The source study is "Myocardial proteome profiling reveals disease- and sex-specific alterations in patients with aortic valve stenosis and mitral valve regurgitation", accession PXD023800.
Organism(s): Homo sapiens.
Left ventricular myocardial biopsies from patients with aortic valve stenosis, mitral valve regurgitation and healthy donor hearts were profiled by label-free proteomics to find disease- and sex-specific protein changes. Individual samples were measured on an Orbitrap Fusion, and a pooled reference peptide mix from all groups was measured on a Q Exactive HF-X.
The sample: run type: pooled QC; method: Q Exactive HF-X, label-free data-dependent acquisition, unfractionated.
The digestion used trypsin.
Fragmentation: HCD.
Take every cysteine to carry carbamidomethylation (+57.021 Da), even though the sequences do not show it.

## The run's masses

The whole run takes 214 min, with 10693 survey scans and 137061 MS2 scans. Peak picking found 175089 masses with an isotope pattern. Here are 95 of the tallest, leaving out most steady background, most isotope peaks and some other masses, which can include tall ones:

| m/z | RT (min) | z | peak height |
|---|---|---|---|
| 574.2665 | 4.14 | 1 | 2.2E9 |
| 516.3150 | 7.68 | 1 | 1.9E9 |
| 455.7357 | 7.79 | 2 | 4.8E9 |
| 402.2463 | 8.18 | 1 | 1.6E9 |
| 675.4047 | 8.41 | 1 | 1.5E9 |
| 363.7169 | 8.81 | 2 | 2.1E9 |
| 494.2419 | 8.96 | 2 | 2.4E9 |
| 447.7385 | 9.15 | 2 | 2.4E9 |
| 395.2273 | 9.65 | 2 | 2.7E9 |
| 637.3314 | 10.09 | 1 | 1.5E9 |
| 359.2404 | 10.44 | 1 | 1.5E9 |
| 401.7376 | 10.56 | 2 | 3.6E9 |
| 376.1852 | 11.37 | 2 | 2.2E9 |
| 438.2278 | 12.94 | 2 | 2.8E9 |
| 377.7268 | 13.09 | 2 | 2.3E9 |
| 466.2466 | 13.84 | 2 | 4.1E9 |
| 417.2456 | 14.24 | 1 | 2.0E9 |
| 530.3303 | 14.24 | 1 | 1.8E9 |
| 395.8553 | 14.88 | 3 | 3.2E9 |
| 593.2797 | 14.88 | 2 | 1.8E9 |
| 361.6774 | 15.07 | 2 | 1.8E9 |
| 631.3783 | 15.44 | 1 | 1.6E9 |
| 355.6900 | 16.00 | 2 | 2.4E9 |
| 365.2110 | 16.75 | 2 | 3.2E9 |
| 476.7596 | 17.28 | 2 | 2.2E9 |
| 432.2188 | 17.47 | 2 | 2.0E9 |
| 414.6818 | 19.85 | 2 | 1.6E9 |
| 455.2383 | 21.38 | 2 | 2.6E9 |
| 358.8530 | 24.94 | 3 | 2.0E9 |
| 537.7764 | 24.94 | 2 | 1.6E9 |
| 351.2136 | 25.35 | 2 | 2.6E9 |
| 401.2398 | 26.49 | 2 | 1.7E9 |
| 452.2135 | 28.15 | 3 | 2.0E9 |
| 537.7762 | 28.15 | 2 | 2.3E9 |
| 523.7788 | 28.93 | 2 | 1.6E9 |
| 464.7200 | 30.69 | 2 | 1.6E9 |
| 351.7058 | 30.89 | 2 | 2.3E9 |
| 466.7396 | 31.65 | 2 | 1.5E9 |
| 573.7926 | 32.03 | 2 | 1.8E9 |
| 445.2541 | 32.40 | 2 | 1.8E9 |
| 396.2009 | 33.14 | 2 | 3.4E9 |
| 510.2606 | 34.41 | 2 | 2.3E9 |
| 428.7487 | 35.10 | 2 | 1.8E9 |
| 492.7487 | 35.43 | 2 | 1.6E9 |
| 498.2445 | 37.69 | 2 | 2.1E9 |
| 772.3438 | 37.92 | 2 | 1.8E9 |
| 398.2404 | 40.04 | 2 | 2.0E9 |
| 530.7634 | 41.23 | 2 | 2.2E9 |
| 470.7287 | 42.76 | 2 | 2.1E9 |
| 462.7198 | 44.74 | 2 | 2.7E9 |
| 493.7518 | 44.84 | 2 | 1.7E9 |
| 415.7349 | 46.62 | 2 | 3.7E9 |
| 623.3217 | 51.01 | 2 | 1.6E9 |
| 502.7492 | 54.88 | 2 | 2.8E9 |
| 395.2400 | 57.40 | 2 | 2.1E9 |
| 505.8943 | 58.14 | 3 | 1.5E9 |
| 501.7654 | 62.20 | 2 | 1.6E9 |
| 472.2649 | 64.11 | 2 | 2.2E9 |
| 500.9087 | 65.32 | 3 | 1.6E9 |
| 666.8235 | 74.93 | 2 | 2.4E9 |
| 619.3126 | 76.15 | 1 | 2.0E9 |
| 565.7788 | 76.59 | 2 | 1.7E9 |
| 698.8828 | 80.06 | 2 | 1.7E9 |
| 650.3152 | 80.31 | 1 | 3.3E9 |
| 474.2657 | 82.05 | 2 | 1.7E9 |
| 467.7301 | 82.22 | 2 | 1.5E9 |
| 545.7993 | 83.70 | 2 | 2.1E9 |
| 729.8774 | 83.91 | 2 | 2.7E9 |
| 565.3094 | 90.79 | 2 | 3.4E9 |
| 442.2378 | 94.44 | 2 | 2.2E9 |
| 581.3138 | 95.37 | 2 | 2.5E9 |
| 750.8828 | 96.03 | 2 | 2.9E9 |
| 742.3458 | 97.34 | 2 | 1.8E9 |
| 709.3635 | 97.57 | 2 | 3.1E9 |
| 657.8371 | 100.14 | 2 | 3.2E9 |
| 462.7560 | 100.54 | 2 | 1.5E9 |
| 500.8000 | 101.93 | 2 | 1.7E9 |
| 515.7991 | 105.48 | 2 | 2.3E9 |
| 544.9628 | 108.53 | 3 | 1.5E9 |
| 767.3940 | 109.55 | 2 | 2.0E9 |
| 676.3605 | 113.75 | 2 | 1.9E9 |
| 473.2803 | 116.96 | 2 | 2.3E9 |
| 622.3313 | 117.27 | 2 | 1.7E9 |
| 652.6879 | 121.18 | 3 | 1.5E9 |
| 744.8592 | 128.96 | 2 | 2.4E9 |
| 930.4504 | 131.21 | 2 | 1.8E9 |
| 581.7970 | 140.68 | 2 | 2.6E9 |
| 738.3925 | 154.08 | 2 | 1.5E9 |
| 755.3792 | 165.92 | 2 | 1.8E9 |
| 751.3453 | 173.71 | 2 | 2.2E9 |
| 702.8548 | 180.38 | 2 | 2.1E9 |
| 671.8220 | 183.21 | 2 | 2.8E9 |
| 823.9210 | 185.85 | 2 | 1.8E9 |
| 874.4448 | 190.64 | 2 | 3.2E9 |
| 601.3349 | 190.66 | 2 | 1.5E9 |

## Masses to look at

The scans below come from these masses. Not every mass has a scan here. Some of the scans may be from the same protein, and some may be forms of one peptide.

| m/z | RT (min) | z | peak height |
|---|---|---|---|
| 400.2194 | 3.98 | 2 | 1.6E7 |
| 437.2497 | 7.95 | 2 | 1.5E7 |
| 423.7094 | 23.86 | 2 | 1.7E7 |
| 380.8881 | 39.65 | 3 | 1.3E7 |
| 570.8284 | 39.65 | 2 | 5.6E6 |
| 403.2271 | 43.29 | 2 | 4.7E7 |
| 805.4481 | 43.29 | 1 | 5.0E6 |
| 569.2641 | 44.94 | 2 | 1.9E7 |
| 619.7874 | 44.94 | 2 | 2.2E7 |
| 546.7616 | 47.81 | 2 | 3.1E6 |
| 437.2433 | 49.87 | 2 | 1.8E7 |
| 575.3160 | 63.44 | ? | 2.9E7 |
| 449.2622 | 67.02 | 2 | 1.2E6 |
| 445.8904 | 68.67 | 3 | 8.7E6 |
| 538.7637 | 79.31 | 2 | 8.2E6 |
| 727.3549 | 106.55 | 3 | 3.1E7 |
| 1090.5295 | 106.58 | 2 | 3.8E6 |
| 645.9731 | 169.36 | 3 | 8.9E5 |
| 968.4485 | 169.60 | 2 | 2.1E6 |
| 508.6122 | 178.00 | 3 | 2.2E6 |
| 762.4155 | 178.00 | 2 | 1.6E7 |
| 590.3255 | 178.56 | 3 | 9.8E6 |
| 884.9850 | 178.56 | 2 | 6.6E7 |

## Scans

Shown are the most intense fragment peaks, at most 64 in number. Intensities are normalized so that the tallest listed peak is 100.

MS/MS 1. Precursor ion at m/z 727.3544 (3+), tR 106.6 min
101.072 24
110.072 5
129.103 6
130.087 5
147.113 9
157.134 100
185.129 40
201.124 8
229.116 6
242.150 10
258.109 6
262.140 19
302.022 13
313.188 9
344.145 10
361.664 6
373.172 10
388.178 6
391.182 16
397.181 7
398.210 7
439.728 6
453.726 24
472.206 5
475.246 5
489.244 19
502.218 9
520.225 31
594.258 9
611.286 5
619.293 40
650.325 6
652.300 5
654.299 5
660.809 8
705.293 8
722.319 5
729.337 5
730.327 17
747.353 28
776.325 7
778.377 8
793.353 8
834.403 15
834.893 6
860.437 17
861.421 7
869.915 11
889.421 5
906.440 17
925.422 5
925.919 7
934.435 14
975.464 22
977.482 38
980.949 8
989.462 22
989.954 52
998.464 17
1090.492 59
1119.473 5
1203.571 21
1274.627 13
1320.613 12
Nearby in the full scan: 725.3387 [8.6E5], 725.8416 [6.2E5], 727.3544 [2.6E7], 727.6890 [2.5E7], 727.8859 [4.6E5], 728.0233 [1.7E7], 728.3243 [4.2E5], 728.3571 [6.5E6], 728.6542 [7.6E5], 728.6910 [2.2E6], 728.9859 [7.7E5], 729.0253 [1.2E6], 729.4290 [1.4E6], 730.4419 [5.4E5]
Fragment ions:
- y1, 147.113
- y2, 262.140
- y3, 391.182
- y4, 520.225
- y5, 619.293
- y6, 747.353
- y7, 860.437
- y8, 975.464
- y9, 1090.492
- y10, 1203.571
- y11, 1274.627
- y14(2+), 834.403
- y15(2+), 869.915
- y16(2+), 934.435
- y17(2+), 998.464
- b2, 185.129
- b3, 313.188
- b6, 650.325
- b7, 778.377
- b8, 906.440
- b8(2+), 453.726
- b9, 977.482
- b9(2+), 489.244
- b12, 1320.613
- b12(2+), 660.809
- y1-H2O, 129.103
- y1-NH3, 130.087
- y3-H2O, 373.172
- y4-H2O, 502.218
- y6-H2O, 729.337
- y6-NH3, 730.327
- y16-H2O(2+), 925.422
- y16-NH3(2+), 925.919
- y17-H2O(2+), 989.462
- y17-NH3(2+), 989.954
- b8-NH3, 889.421
- b12-NH3(2+), 652.300
- a2, 157.134
- internal-LD-CO, 201.124
- internal-LD, 229.116
- internal-LQ, 242.150
- internal-QE, 258.109
- internal-LDD, 344.145
- internal-DDLQ, 472.206
- imm Q, 101.072
- imm H, 110.072
Ranking:
1. ALQEAHQQALDDLQVEEDK, very strong
From: Myosin-6 (MYH6, P13533)

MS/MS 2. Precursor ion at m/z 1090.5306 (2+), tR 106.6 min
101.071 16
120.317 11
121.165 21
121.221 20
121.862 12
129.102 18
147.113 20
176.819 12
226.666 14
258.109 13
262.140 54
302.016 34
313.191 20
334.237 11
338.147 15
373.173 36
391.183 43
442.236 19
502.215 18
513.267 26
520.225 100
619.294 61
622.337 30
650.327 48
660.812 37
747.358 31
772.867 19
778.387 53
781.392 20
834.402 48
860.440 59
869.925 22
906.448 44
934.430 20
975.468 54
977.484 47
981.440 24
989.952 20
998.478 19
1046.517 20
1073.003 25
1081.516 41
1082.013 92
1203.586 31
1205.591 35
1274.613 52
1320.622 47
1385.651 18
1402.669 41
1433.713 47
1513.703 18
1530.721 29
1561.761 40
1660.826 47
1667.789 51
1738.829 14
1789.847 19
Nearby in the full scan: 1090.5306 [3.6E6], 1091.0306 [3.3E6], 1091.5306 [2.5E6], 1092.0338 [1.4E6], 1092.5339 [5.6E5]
The same neutral mass as scan 1, at another charge and at about the same time. Shared peaks include that scan's y7, y8, y10, y11, y14(2+), y15(2+), y16(2+) and y17(2+).
Fragment ions:
- y1, 147.113
- y2, 262.140
- y3, 391.183
- y4, 520.225
- y5, 619.294
- y6, 747.358
- y7, 860.440
- y8, 975.468
- y10, 1203.586
- y11, 1274.613
- y12, 1402.669
- y13, 1530.721
- y14, 1667.789
- y14(2+), 834.402
- y15, 1738.829
- y15(2+), 869.925
- y16(2+), 934.430
- y17(2+), 998.478
- b3, 313.191
- b4, 442.236
- b5, 513.267
- b6, 650.327
- b7, 778.387
- b8, 906.448
- b9, 977.484
- b11, 1205.591
- b12, 1320.622
- b12(2+), 660.812
- b13, 1433.713
- b14, 1561.761
- b14(2+), 781.392
- b15, 1660.826
- b16, 1789.847
- y1-H2O, 129.102
- y3-H2O, 373.173
- y4-H2O, 502.215
- y12-NH3, 1385.651
- y13-NH3, 1513.703
- y17-NH3(2+), 989.952
- b14-NH3(2+), 772.867
- a6, 622.337
- parent-H2O(2+), 1081.516
- parent-NH3(2+), 1082.013
- internal-QE, 258.109
- internal-EAH, 338.147
- imm Q, 101.071
Ranking:
1. ALQEAHQQALDDLQVEEDK, very strong
From: Myosin-6 (MYH6, P13533)

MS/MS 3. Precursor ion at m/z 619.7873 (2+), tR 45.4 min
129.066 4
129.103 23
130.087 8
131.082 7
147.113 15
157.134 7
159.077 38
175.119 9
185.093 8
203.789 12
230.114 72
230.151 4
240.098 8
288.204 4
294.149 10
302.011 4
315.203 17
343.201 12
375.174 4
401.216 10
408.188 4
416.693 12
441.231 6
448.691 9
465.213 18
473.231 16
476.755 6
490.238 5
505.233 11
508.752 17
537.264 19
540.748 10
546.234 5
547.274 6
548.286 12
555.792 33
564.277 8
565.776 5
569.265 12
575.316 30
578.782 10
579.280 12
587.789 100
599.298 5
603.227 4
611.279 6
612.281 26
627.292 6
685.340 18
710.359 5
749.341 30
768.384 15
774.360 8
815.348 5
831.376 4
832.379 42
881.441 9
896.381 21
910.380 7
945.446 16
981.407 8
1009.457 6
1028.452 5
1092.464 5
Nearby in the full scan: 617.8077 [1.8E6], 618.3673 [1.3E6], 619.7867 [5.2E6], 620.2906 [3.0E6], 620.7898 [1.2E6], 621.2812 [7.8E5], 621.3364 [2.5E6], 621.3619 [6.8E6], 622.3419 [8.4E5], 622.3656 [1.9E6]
Fragment ions:
- y1, 147.113
- y5, 612.281
- y6, 749.341
- y6(2+), 375.174
- y7, 896.381
- y7(2+), 448.691
- y8, 1009.457
- y8(2+), 505.233
- y9(2+), 540.748
- y10(2+), 569.265
- b2, 159.077
- b3, 230.114
- b4, 343.201
- b5, 490.238
- b6, 627.292
- b10, 1092.464
- y1-H2O, 129.103
- y1-NH3, 130.087
- y7-CH4SO, 832.379
- y7-CH4SO(2+), 416.693
- y9-CH4SO(2+), 508.752
- y10-CH4SO(2+), 537.264
- a2, 131.082
- a4, 315.203
- a6, 599.298
- parent-CH4SO(2+), 587.789
- parent-NH3(2+), 611.279
Ranking:
1. TGAIM(ox)HYGNMK, strong
2. TGAIMHYGNM(ox)K, very weak
Same sequence; the site is what is uncertain.
From: Myosin-6 (MYH6, P13533)

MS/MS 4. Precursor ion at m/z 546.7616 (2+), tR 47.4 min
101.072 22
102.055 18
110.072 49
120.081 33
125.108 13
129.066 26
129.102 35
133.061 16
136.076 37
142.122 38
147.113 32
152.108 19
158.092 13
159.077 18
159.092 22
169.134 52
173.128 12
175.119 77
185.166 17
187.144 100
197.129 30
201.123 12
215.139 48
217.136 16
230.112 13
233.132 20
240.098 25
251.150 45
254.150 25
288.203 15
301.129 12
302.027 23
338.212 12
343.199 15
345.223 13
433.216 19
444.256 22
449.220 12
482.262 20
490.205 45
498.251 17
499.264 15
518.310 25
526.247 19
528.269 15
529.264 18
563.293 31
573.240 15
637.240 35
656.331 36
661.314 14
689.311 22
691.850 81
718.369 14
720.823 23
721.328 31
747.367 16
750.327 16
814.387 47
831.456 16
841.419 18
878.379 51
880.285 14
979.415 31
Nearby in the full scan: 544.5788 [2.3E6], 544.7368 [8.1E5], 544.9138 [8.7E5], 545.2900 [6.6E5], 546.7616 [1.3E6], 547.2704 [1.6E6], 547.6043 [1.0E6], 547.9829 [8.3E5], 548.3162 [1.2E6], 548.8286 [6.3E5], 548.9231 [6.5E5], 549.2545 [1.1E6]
Fragment ions:
- y1, 133.061
- y4, 490.205
- y5, 637.240
- y6, 750.327
- y8, 878.379
- b2, 215.139
- b4, 343.199
- y5-CH4SO, 573.240
- y8-CH4SO, 814.387
- b2-H2O, 197.129
- b3-H2O, 254.150
- a2, 187.144
- internal-TGA, 230.112
- imm H, 110.072
- imm Y, 136.076
Ranking:
1. LTGAIM(ox)HYGN, very strong
From: Myosin-6 (MYH6, P13533)

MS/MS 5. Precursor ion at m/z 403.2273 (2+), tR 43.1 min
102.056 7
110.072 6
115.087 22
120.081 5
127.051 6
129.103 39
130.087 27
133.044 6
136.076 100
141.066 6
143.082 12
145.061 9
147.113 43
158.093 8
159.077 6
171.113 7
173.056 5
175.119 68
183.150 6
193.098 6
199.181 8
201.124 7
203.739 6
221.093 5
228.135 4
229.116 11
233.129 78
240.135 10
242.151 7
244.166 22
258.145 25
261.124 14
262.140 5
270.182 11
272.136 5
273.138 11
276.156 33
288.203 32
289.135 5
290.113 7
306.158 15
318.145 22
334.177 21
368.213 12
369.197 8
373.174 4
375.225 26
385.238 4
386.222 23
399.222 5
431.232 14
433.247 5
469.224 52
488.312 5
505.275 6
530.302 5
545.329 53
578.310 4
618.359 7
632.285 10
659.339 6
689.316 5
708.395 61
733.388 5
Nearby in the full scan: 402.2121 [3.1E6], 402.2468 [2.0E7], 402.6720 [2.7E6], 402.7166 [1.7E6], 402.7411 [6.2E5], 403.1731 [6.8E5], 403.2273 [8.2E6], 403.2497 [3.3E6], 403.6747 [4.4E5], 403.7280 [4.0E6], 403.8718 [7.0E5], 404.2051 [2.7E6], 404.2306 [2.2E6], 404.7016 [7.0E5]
Fragment ions:
- y1, 147.113
- y2, 276.156
- y3, 375.225
- y4, 488.312
- y5, 545.329
- y6, 708.395
- b2, 261.124
- b3, 318.145
- b4, 431.232
- b5, 530.302
- b6, 659.339
- y1-H2O, 129.103
- y1-NH3, 130.087
- y2-H2O, 258.145
- a2, 233.129
- internal-GI, 171.113
- internal-YG-CO, 193.098
- internal-YG, 221.093
- internal-GIV, 270.182
- internal-YGI, 334.177
- internal-GIVE, 399.222
- internal-YGIV, 433.247
- imm E, 102.056
- imm Y, 136.076
Ranking:
1. PYGIVEK, very strong
From: NADH dehydrogenase [ubiquinone] 1 beta subcomplex subunit 6 (NDUFB6, O95139)

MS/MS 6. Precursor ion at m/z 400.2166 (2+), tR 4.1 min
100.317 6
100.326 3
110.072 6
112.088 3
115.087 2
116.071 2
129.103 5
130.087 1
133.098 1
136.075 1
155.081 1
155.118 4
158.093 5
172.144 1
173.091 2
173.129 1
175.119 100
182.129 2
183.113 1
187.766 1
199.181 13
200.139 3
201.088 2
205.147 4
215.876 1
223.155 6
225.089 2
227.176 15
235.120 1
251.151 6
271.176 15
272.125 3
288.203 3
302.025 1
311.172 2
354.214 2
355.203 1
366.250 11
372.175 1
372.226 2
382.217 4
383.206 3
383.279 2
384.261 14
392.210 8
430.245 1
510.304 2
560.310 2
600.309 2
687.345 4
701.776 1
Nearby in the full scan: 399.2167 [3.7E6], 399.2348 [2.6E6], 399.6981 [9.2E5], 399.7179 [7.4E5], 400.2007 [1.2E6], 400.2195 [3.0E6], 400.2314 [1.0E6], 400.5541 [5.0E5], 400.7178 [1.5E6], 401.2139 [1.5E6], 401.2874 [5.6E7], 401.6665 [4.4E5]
Fragment ions: none
Ranking: unassigned

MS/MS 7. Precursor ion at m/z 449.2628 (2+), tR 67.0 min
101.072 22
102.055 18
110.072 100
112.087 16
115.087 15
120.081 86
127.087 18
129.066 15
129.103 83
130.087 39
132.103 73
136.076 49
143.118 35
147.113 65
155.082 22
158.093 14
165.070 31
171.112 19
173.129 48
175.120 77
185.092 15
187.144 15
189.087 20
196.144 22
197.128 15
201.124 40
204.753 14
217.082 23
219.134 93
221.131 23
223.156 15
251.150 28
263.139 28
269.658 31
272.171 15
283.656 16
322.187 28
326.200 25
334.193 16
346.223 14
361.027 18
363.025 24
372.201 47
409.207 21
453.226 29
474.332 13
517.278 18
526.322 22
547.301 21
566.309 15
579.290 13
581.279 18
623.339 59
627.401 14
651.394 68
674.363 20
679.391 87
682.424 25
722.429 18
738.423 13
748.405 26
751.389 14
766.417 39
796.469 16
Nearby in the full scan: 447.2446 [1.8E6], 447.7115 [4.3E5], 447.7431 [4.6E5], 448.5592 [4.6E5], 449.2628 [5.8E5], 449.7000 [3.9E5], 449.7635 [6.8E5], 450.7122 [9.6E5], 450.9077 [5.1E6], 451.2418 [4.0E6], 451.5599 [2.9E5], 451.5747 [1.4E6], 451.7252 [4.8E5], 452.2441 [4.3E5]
Fragment ions:
- y1, 132.103
- y2, 219.134
- y5, 526.322
- y6, 682.424
- y7, 796.469
- b3, 372.201
- b5, 566.309
- b5(2+), 283.656
- b6, 679.391
- b7, 766.417
- y2-H2O, 201.124
- b7-H2O, 748.405
- a6, 651.394
- a7, 738.423
- imm R-NH3, 112.087
Ranking:
1. TNRPPLSL, very strong
From: Large ribosomal subunit protein eL18 (RPL18, Q07020)

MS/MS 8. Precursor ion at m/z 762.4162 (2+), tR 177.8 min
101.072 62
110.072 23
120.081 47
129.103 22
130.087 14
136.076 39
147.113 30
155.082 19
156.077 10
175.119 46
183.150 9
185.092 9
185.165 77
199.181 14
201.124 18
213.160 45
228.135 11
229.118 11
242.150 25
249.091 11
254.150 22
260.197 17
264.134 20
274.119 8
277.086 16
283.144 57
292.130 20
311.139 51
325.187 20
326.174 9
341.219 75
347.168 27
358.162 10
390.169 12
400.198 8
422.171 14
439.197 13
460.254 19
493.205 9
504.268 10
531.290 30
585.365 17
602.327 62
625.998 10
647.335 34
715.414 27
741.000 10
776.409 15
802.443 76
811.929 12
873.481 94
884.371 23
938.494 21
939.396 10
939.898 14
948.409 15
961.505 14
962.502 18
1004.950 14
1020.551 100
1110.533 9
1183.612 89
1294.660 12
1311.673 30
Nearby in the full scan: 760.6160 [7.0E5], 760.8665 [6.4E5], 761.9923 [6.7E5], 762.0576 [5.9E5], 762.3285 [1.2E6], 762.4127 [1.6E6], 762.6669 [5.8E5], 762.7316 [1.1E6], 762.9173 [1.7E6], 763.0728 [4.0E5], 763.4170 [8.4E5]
Fragment ions:
- y1, 175.119
- y3, 347.168
- y4, 460.254
- y5, 531.290
- y6, 602.327
- y7, 715.414
- y8, 802.443
- y9, 873.481
- y10, 1020.551
- y11, 1183.612
- y12, 1311.673
- b2, 213.160
- b3, 341.219
- y12-H2O(2+), 647.335
- a2, 185.165
- internal-SI, 201.124
- internal-IQ, 242.150
- internal-QY-CO, 264.134
- internal-YF-CO, 283.144
- internal-QY, 292.130
- internal-YF, 311.139
- internal-QYF, 439.197
- imm Q, 101.072
- imm F, 120.081
- imm Y, 136.076
Ranking:
1. VIQYFASIAAIGDR, very strong
From: Myosin-6 (MYH6, P13533)

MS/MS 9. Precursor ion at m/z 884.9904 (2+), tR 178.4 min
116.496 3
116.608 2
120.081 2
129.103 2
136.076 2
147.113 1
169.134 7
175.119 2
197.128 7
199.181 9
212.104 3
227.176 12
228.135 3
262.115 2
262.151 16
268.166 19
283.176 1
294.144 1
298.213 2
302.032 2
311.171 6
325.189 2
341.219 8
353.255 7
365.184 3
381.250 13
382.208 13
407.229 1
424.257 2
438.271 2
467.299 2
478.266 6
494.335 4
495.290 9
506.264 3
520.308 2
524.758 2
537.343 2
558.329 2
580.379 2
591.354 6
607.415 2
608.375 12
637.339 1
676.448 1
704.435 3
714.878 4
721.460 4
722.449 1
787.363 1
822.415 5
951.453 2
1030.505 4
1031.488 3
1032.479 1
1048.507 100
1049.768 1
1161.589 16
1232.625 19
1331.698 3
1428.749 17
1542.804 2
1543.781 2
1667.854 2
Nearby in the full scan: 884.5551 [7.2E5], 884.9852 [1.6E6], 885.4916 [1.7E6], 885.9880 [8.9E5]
Fragment ions:
- y1, 175.119
- y2, 262.151
- y7, 822.415
- y8, 951.453
- y9, 1048.507
- y9(2+), 524.758
- y10, 1161.589
- y11, 1232.625
- y12, 1331.698
- y13, 1428.749
- y13(2+), 714.878
- y14, 1542.804
- b2, 227.176
- b3, 341.219
- b4, 438.271
- b5, 537.343
- b6, 608.375
- b7, 721.460
- y9-H2O, 1030.505
- y9-NH3, 1031.488
- b5-NH3, 520.308
- b6-NH3, 591.354
- b7-NH3, 704.435
- a2, 199.181
- a6, 580.379
- internal-PV-CO, 169.134
- internal-PV, 197.128
- internal-NP, 212.104
- internal-LN, 228.135
- internal-PVA, 268.166
- internal-NPV, 311.171
- internal-LNP, 325.189
- internal-PVAI, 381.250
- internal-NPVA, 382.208
- internal-LNPV, 424.257
- imm F, 120.081
Ranking:
1. ILNPVAIPEGQFIDSR, strong
From: Myosin-6 (MYH6, P13533)

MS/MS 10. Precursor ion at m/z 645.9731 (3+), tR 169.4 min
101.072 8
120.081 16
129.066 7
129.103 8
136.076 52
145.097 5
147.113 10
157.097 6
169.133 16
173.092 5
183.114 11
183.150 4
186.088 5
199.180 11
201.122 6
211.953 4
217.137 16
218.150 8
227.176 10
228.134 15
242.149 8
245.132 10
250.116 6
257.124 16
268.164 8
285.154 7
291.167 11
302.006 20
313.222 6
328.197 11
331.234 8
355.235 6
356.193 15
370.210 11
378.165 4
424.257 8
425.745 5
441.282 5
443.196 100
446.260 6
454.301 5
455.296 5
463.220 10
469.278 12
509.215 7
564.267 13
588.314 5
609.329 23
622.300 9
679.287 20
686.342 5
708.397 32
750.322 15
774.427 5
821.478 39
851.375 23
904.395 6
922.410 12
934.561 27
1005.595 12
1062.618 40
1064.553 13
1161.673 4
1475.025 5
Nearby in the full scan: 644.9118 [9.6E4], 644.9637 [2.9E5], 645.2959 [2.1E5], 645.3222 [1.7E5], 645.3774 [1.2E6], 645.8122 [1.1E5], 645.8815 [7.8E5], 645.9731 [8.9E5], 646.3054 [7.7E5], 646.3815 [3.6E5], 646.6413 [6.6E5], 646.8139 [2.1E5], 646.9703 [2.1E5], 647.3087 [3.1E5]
Fragment ions:
- y1, 147.113
- y3, 291.167
- y5, 463.220
- y6, 564.267
- y7, 679.287
- y8, 750.322
- y9, 851.375
- y10, 922.410
- b2, 245.132
- y1-H2O, 129.103
- y10-H2O, 904.395
- a2, 217.137
- imm F, 120.081
- imm Y, 136.076
Ranking:
1. LMATLFSSYATADTGDSGK, very strong
From: Myosin-6 (MYH6, P13533)
Likely also present: GAVGALLVYDIAK, 2+, precursor 645.38. Ions: b2 129.066, y2 218.150, b3 228.134, b4 285.154, y3 331.234, b5 356.193, y4 446.260, b6 469.278, y5 609.329, y6 708.397, y7 821.478, y8 934.561, y9 1005.595, y10 1062.618

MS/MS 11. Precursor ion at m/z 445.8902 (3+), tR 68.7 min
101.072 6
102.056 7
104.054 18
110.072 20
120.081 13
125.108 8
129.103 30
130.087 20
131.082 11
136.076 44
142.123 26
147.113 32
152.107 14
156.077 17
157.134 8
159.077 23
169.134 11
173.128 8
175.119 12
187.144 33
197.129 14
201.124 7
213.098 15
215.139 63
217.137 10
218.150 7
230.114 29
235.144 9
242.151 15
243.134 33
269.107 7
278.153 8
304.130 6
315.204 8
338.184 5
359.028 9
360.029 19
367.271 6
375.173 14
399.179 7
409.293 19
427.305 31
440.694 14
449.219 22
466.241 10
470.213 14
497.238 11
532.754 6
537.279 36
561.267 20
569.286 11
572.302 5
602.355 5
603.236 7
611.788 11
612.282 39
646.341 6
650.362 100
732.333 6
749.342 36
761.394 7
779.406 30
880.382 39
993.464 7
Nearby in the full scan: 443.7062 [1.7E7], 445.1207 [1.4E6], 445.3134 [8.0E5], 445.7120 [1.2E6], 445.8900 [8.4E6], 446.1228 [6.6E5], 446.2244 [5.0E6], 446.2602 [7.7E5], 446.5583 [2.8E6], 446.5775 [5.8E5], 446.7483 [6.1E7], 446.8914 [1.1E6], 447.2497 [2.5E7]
Compared with scan 3, the neutral mass is about 97.09 Da heavier. The peaks in common include scan 3's y1, y5, y6 and y6(2+). Shifted by that mass, divided by the ion's charge: that scan's y7 to 993.464 (y8 here), y7(2+) to 497.238 (y8(2+) here).
Fragment ions:
- y1, 147.113
- y2, 278.153
- y4, 449.219
- y5, 612.282
- y6, 749.342
- y6(2+), 375.173
- y7, 880.382
- y7(2+), 440.694
- y8, 993.464
- y8(2+), 497.238
- y9(2+), 532.754
- y10(2+), 561.267
- y11(2+), 611.788
- b2, 215.139
- y1-H2O, 129.103
- y1-NH3, 130.087
- b2-H2O, 197.129
- a2, 187.144
- internal-TG-CO, 131.082
- internal-TG, 159.077
- internal-TGA, 230.114
- internal-GAI, 242.151
- internal-MH, 269.107
- imm M, 104.054
- imm H, 110.072
- imm Y, 136.076
Ranking:
1. LTGAIMHYGNMK, very strong
From: Myosin-6 (MYH6, P13533)
Likely also present: LELAQYR, 2+, precursor 446.75. Ions: y1 175.119, b2 243.134, y2 338.184, y3 466.241, y4 537.279, y5 650.362, y6 779.406

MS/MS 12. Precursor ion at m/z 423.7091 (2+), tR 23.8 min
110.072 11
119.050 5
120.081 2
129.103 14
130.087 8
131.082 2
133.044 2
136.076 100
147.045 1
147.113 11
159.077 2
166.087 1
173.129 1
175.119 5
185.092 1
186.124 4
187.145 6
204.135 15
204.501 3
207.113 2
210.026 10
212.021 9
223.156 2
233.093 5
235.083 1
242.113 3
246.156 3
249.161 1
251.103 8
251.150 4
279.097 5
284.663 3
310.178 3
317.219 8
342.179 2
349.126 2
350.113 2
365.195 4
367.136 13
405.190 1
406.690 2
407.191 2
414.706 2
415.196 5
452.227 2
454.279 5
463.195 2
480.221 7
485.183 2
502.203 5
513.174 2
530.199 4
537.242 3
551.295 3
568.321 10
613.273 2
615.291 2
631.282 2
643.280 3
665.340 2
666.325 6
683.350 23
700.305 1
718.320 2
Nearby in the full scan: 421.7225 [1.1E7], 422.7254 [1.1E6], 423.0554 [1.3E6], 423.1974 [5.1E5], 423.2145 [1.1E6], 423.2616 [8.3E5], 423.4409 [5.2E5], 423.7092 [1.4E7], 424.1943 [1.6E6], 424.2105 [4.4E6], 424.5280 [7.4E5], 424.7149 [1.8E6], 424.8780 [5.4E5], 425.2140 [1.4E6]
Fragment ions:
- y1, 147.113
- y2, 204.135
- y3, 317.219
- y4, 454.279
- y5, 568.321
- y5(2+), 284.663
- y6, 683.350
- y6(2+), 342.179
- b2, 279.097
- b4, 530.199
- b5, 643.280
- b6, 700.305
- y1-H2O, 129.103
- y1-NH3, 130.087
- y2-H2O, 186.124
- y5-NH3, 551.295
- y6-H2O, 665.340
- y6-NH3, 666.325
- b4-NH3, 513.174
- a2, 251.103
- a4, 502.203
- a5, 615.291
- parent-H2O(2+), 414.706
- parent-NH3(2+), 415.196
- internal-HL-CO, 223.156
- internal-HL, 251.150
- internal-NHL, 365.195
- internal-DNH, 367.136
- internal-DNHL, 480.221
- imm H, 110.072
- imm Y, 136.076
Ranking:
1. YDNHLGK, very strong
From: Myosin-6 (MYH6, P13533)

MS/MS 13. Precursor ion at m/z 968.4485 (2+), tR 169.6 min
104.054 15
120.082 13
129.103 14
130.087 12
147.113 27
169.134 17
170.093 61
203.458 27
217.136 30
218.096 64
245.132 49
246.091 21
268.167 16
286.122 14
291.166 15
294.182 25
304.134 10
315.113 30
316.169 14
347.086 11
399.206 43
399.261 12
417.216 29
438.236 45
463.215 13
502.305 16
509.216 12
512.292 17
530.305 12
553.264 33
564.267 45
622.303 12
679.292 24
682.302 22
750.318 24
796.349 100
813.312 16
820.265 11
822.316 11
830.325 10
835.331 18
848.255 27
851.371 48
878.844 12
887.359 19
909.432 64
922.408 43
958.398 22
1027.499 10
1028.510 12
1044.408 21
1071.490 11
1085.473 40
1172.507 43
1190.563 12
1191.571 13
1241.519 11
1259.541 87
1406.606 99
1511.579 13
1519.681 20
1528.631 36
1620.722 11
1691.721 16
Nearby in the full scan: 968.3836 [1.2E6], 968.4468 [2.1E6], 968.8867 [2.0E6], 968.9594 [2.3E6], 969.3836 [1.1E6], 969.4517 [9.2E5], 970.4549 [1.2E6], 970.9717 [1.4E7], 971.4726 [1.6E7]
Same neutral mass as scan 10, in a different charge state and at about the same time. Shared peaks include that scan's y1, y3, y5, y6, y7, y8, y9 and y10.
Fragment ions:
- y1, 147.113
- y3, 291.166
- y5, 463.215
- y6, 564.267
- y7, 679.292
- y8, 750.318
- y9, 851.371
- y10, 922.408
- y11, 1085.473
- y12, 1172.507
- y13, 1259.541
- y14, 1406.606
- y15, 1519.681
- y16, 1620.722
- b2, 245.132
- b3, 316.169
- b4, 417.216
- b5, 530.305
- y1-H2O, 129.103
- y1-NH3, 130.087
- y13-H2O, 1241.519
- b4-H2O, 399.206
- b5-H2O, 512.292
- a2, 217.136
- a5, 502.305
- internal-MAT-H2O, 286.122
- internal-MAT, 304.134
- imm M, 104.054
- imm F, 120.082
Ranking:
1. LMATLFSSYATADTGDSGK, strong
From: Myosin-6 (MYH6, P13533)

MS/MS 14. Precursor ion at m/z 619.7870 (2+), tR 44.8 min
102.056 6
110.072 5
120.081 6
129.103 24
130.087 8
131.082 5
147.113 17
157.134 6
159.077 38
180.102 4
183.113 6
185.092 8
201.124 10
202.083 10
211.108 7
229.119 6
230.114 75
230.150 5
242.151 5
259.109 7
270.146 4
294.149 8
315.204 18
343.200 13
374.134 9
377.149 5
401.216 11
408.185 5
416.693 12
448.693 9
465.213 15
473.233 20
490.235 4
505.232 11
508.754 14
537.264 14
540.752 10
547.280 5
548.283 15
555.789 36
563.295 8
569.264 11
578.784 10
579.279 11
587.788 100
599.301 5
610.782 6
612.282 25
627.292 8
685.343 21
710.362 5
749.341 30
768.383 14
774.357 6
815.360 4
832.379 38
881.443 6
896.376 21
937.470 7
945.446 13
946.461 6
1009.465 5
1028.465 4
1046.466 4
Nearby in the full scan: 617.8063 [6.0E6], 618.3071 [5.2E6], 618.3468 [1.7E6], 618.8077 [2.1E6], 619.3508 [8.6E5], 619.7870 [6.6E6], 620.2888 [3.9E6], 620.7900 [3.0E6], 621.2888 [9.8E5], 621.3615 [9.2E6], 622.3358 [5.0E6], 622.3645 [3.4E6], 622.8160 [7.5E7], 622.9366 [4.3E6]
Same precursor as scan 3. The peaks in common include that scan's y5, y6, y7, y7(2+), y8, y8(2+), y9(2+) and y10(2+).
Fragment ions:
- y1, 147.113
- y5, 612.282
- y6, 749.341
- y7, 896.376
- y7(2+), 448.693
- y8, 1009.465
- y8(2+), 505.232
- y9(2+), 540.752
- y10(2+), 569.264
- b2, 159.077
- b3, 230.114
- b4, 343.200
- b5, 490.235
- b6, 627.292
- y1-H2O, 129.103
- y1-NH3, 130.087
- y7-CH4SO, 832.379
- y7-CH4SO(2+), 416.693
- y8-CH4SO(2+), 473.233
- y9-CH4SO(2+), 508.754
- y10-CH4SO(2+), 537.264
- b6-CH4SO, 563.295
- b10-CH4SO, 1028.465
- a2, 131.082
- a4, 315.204
- a6, 599.301
- parent-CH4SO(2+), 587.788
- parent-H2O(2+), 610.782
- internal-GAI, 242.151
- imm H, 110.072
Ranking:
1. TGAIM(ox)HYGNMK, strong
From: Myosin-6 (MYH6, P13533)

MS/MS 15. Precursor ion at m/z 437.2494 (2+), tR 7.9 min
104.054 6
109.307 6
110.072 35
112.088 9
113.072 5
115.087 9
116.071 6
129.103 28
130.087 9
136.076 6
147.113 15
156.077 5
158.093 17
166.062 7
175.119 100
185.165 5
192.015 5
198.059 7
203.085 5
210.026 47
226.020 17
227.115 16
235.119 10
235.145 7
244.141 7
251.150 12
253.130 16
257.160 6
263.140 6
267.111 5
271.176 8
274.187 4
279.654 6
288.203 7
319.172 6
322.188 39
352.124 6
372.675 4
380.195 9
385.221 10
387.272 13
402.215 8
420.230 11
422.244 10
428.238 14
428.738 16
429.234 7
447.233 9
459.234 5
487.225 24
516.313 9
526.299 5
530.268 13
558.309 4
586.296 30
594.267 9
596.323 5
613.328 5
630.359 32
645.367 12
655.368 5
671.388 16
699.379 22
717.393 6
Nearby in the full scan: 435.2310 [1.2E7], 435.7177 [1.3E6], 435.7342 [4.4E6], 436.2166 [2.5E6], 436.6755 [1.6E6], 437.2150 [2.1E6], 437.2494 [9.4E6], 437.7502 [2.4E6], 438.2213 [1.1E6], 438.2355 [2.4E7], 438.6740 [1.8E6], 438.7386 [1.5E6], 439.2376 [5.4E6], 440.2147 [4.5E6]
Fragment ions:
- y1, 175.119
- y2, 288.203
- y3, 387.272
- y4, 516.313
- y5, 630.359
- b2, 244.141
- b4, 487.225
- b5, 586.296
- b6, 699.379
- y1-NH3, 158.093
- y2-NH3, 271.176
- y5-NH3, 613.328
- y6-NH3(2+), 385.221
- b2-NH3, 227.115
- a4, 459.234
- a6, 671.388
- parent-NH3(2+), 428.738
- imm R-NH3, 112.088
Ranking:
1. SRNEVLR, moderate

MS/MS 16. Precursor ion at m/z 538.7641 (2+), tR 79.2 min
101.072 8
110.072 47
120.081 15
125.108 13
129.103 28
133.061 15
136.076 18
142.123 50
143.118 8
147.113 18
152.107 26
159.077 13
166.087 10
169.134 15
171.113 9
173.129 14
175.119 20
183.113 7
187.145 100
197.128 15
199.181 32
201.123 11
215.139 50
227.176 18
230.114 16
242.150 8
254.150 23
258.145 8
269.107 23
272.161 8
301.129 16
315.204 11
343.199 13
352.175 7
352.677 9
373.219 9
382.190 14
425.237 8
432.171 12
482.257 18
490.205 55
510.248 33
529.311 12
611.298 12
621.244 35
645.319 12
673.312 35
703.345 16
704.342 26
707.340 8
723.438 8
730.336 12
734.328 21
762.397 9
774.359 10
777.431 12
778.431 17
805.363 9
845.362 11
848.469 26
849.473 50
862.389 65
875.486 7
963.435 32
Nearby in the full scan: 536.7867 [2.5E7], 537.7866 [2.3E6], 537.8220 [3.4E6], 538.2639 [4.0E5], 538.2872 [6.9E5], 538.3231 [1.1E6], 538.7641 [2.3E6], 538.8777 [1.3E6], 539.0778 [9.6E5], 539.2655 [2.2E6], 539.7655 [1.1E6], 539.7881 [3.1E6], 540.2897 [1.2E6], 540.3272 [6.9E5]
Compared with scan 4, the neutral mass is about 16.00 Da lighter. Shared peaks include scan 4's b2, b4, y1 and y4. Moved by the same mass: scan 4's y5 to 621.244, y6 to 734.328, y8 to 862.389.
Fragment ions:
- y1, 133.061
- y4, 490.205
- y5, 621.244
- y6, 734.328
- y7, 805.363
- y8, 862.389
- y9, 963.435
- b2, 215.139
- b3, 272.161
- b4, 343.199
- y8-NH3, 845.362
- b2-H2O, 197.128
- b3-H2O, 254.150
- a2, 187.145
- a4, 315.204
- internal-TGA, 230.114
- internal-GAI, 242.150
- internal-IMH, 382.190
- internal-MHY, 432.171
- imm H, 110.072
- imm Y, 136.076
Ranking:
1. LTGAIMHYGN, very strong
From: Myosin-6 (MYH6, P13533)

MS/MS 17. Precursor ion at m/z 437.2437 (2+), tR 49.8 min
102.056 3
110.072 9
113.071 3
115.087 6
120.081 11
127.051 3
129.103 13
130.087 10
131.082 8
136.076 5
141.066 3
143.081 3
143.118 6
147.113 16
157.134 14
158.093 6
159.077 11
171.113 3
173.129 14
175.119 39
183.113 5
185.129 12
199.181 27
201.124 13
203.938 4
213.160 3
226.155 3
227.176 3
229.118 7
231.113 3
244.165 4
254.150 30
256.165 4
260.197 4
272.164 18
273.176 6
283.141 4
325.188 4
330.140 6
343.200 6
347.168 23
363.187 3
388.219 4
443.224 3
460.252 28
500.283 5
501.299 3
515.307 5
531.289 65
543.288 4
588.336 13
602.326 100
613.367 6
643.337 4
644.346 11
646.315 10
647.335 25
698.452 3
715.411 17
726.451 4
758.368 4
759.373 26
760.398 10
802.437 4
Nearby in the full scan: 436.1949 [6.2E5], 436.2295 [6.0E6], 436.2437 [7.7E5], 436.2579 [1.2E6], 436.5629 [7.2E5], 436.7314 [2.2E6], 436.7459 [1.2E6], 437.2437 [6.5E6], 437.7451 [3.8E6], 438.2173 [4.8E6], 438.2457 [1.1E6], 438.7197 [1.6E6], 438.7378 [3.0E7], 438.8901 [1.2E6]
Relative to scan 8, this peptide measures about 650.35 Da lighter. Shared peaks include scan 8's y1, y3, y4, y5, y6, y7 and y8.
Fragment ions:
- y1, 175.119
- y3, 347.168
- y4, 460.252
- y5, 531.289
- y6, 602.326
- y7, 715.411
- y8, 802.437
- b2, 159.077
- b3, 272.164
- b4, 343.200
- y1-NH3, 158.093
- y3-NH3, 330.140
- y4-NH3, 443.224
- b2-H2O, 141.066
- b3-H2O, 254.150
- b4-H2O, 325.188
- a2, 131.082
- a3, 244.165
- internal-AA-CO, 115.087
- internal-AA, 143.081
- internal-IG-CO, 143.118
- internal-IA-CO, 157.134
- internal-IG, 171.113
- internal-SI-CO, 173.129
- internal-SI-H2O, 183.113
- internal-IA, 185.129
- internal-SI, 201.124
- internal-IAA, 256.165
Ranking:
1. ASIAAIGDR, very strong
From: Myosin-6 (MYH6, P13533)

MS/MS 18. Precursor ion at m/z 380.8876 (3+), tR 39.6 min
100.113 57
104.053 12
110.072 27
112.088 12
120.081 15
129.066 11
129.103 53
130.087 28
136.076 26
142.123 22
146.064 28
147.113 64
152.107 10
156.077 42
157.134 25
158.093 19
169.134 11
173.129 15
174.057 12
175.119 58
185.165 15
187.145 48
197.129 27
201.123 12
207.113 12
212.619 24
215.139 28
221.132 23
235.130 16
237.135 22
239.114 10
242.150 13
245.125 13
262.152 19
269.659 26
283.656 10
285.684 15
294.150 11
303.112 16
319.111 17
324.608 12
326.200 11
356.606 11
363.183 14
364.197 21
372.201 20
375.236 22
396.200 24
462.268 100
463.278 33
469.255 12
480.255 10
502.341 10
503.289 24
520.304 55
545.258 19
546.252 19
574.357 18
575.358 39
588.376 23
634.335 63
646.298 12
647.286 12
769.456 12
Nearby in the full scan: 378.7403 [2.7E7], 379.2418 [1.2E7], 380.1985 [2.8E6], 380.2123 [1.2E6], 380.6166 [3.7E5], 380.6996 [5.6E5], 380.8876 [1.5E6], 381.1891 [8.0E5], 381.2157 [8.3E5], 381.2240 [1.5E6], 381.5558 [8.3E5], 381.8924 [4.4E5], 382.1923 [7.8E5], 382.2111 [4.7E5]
Against scan 7, this peptide measures about 243.13 Da heavier. Recurring here: scan 7's b3 and b5(2+). Moved by the same mass: that scan's y1 to 375.236 (y3 here), y2 to 462.268 (y4 here), y5 to 769.456 (y7 here).
Fragment ions:
- y1, 175.119
- y2, 262.152
- y3, 375.236
- y4, 462.268
- y5, 575.358
- y7, 769.456
- y8(2+), 463.278
- y9(2+), 520.304
- b3, 372.201
- b4, 469.255
- b4(2+), 235.130
- b5(2+), 283.656
- y1-NH3, 158.093
- y2-NH3, 245.125
- imm R-NH3, 112.088
Ranking:
1. TNRPPLSLSR, very strong
From: Large ribosomal subunit protein eL18 (RPL18, Q07020)

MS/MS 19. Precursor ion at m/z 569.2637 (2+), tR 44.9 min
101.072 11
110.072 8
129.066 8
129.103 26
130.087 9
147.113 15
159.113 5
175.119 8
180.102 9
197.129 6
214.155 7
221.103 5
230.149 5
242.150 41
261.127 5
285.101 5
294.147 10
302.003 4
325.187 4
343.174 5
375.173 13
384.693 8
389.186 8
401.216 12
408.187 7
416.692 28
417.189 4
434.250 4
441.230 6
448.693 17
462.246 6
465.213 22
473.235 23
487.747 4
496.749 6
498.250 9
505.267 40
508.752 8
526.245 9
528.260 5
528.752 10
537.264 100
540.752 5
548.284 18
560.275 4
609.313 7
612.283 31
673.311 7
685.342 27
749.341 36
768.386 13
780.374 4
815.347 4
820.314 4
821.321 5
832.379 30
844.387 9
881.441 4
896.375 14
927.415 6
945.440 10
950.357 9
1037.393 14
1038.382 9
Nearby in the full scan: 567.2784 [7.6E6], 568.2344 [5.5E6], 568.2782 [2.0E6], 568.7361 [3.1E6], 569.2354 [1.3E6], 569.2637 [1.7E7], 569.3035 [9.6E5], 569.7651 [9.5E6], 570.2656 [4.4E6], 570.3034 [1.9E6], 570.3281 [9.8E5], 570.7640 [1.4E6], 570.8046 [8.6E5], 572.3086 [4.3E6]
Against scan 14, the neutral mass is about 101.05 Da lighter. The two peak together, so the shorter may have broken off the longer in the ion source. Recurring here: that scan's y1, y5, y6, y7, y7(2+) and y9(2+). Moved by the same mass: scan 14's b3 to 129.066 (b2 here), b4 to 242.150 (b3 here), b5 to 389.186 (b4 here), b6 to 526.245 (b5 here).
Fragment ions:
- y1, 147.113
- y5, 612.283
- y6, 749.341
- y6(2+), 375.173
- y7, 896.375
- y7(2+), 448.693
- y9(2+), 540.752
- b2, 129.066
- b3, 242.150
- b4, 389.186
- b5, 526.245
- y1-H2O, 129.103
- y1-NH3, 130.087
- y2-NH3, 261.127
- y7-CH4SO, 832.379
- y7-CH4SO(2+), 416.692
- y9-CH4SO(2+), 508.752
- b4-CH4SO, 325.187
- b5-CH4SO, 462.246
- b9-CH4SO, 927.415
- a2, 101.072
- a3, 214.155
- a5, 498.250
- parent-CH4SO(2+), 537.264
- imm H, 110.072
Ranking:
1. GAIM(ox)HYGNMK, very strong
From: Myosin-6 (MYH6, P13533)

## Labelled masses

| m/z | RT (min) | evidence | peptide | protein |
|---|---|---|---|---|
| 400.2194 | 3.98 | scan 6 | unassigned | - |
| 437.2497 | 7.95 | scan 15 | SRNEVLR (uncertain) | - |
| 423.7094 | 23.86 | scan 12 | YDNHLGK | MYH6 |
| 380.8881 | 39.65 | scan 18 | TNRPPLSLSR | RPL18 |
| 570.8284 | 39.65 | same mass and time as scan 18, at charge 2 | TNRPPLSLSR | RPL18 |
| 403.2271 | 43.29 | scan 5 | PYGIVEK | NDUFB6 |
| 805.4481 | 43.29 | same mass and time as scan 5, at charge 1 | PYGIVEK | NDUFB6 |
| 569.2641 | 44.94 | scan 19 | GAIM(ox)HYGNMK | MYH6 |
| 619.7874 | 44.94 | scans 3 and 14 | TGAIM(ox)HYGNMK | MYH6 |
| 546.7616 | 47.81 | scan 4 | LTGAIM(ox)HYGN | MYH6 |
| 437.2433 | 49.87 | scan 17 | ASIAAIGDR | MYH6 |
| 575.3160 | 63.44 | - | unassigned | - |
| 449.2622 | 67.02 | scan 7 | TNRPPLSL | RPL18 |
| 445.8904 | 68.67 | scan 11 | LTGAIMHYGNMK | MYH6 |
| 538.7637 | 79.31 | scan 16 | LTGAIMHYGN | MYH6 |
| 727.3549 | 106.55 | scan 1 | ALQEAHQQALDDLQVEEDK | MYH6 |
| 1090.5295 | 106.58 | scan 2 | ALQEAHQQALDDLQVEEDK | MYH6 |
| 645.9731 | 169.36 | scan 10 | LMATLFSSYATADTGDSGK | MYH6 |
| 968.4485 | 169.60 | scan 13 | LMATLFSSYATADTGDSGK | MYH6 |
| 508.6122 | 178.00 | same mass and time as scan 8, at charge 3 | VIQYFASIAAIGDR | MYH6 |
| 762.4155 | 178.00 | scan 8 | VIQYFASIAAIGDR | MYH6 |
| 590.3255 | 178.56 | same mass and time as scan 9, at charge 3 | ILNPVAIPEGQFIDSR | MYH6 |
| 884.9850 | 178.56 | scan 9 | ILNPVAIPEGQFIDSR | MYH6 |

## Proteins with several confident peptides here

- Scans 1, 2, 3, 4, 8, 9, 10, 11, 12, 13, 14, 16, 17 and 19: 10 peptides of Myosin-6 (MYH6, P13533). These scans cover residues 191-204, 353-364, 554-560, 617-635, 726-741 and 1000-1018 of its 1939 residues.
- Scans 7 and 18: 2 peptides of Large ribosomal subunit protein eL18 (RPL18, Q07020). These scans cover residues 56-65 of its 188 residues.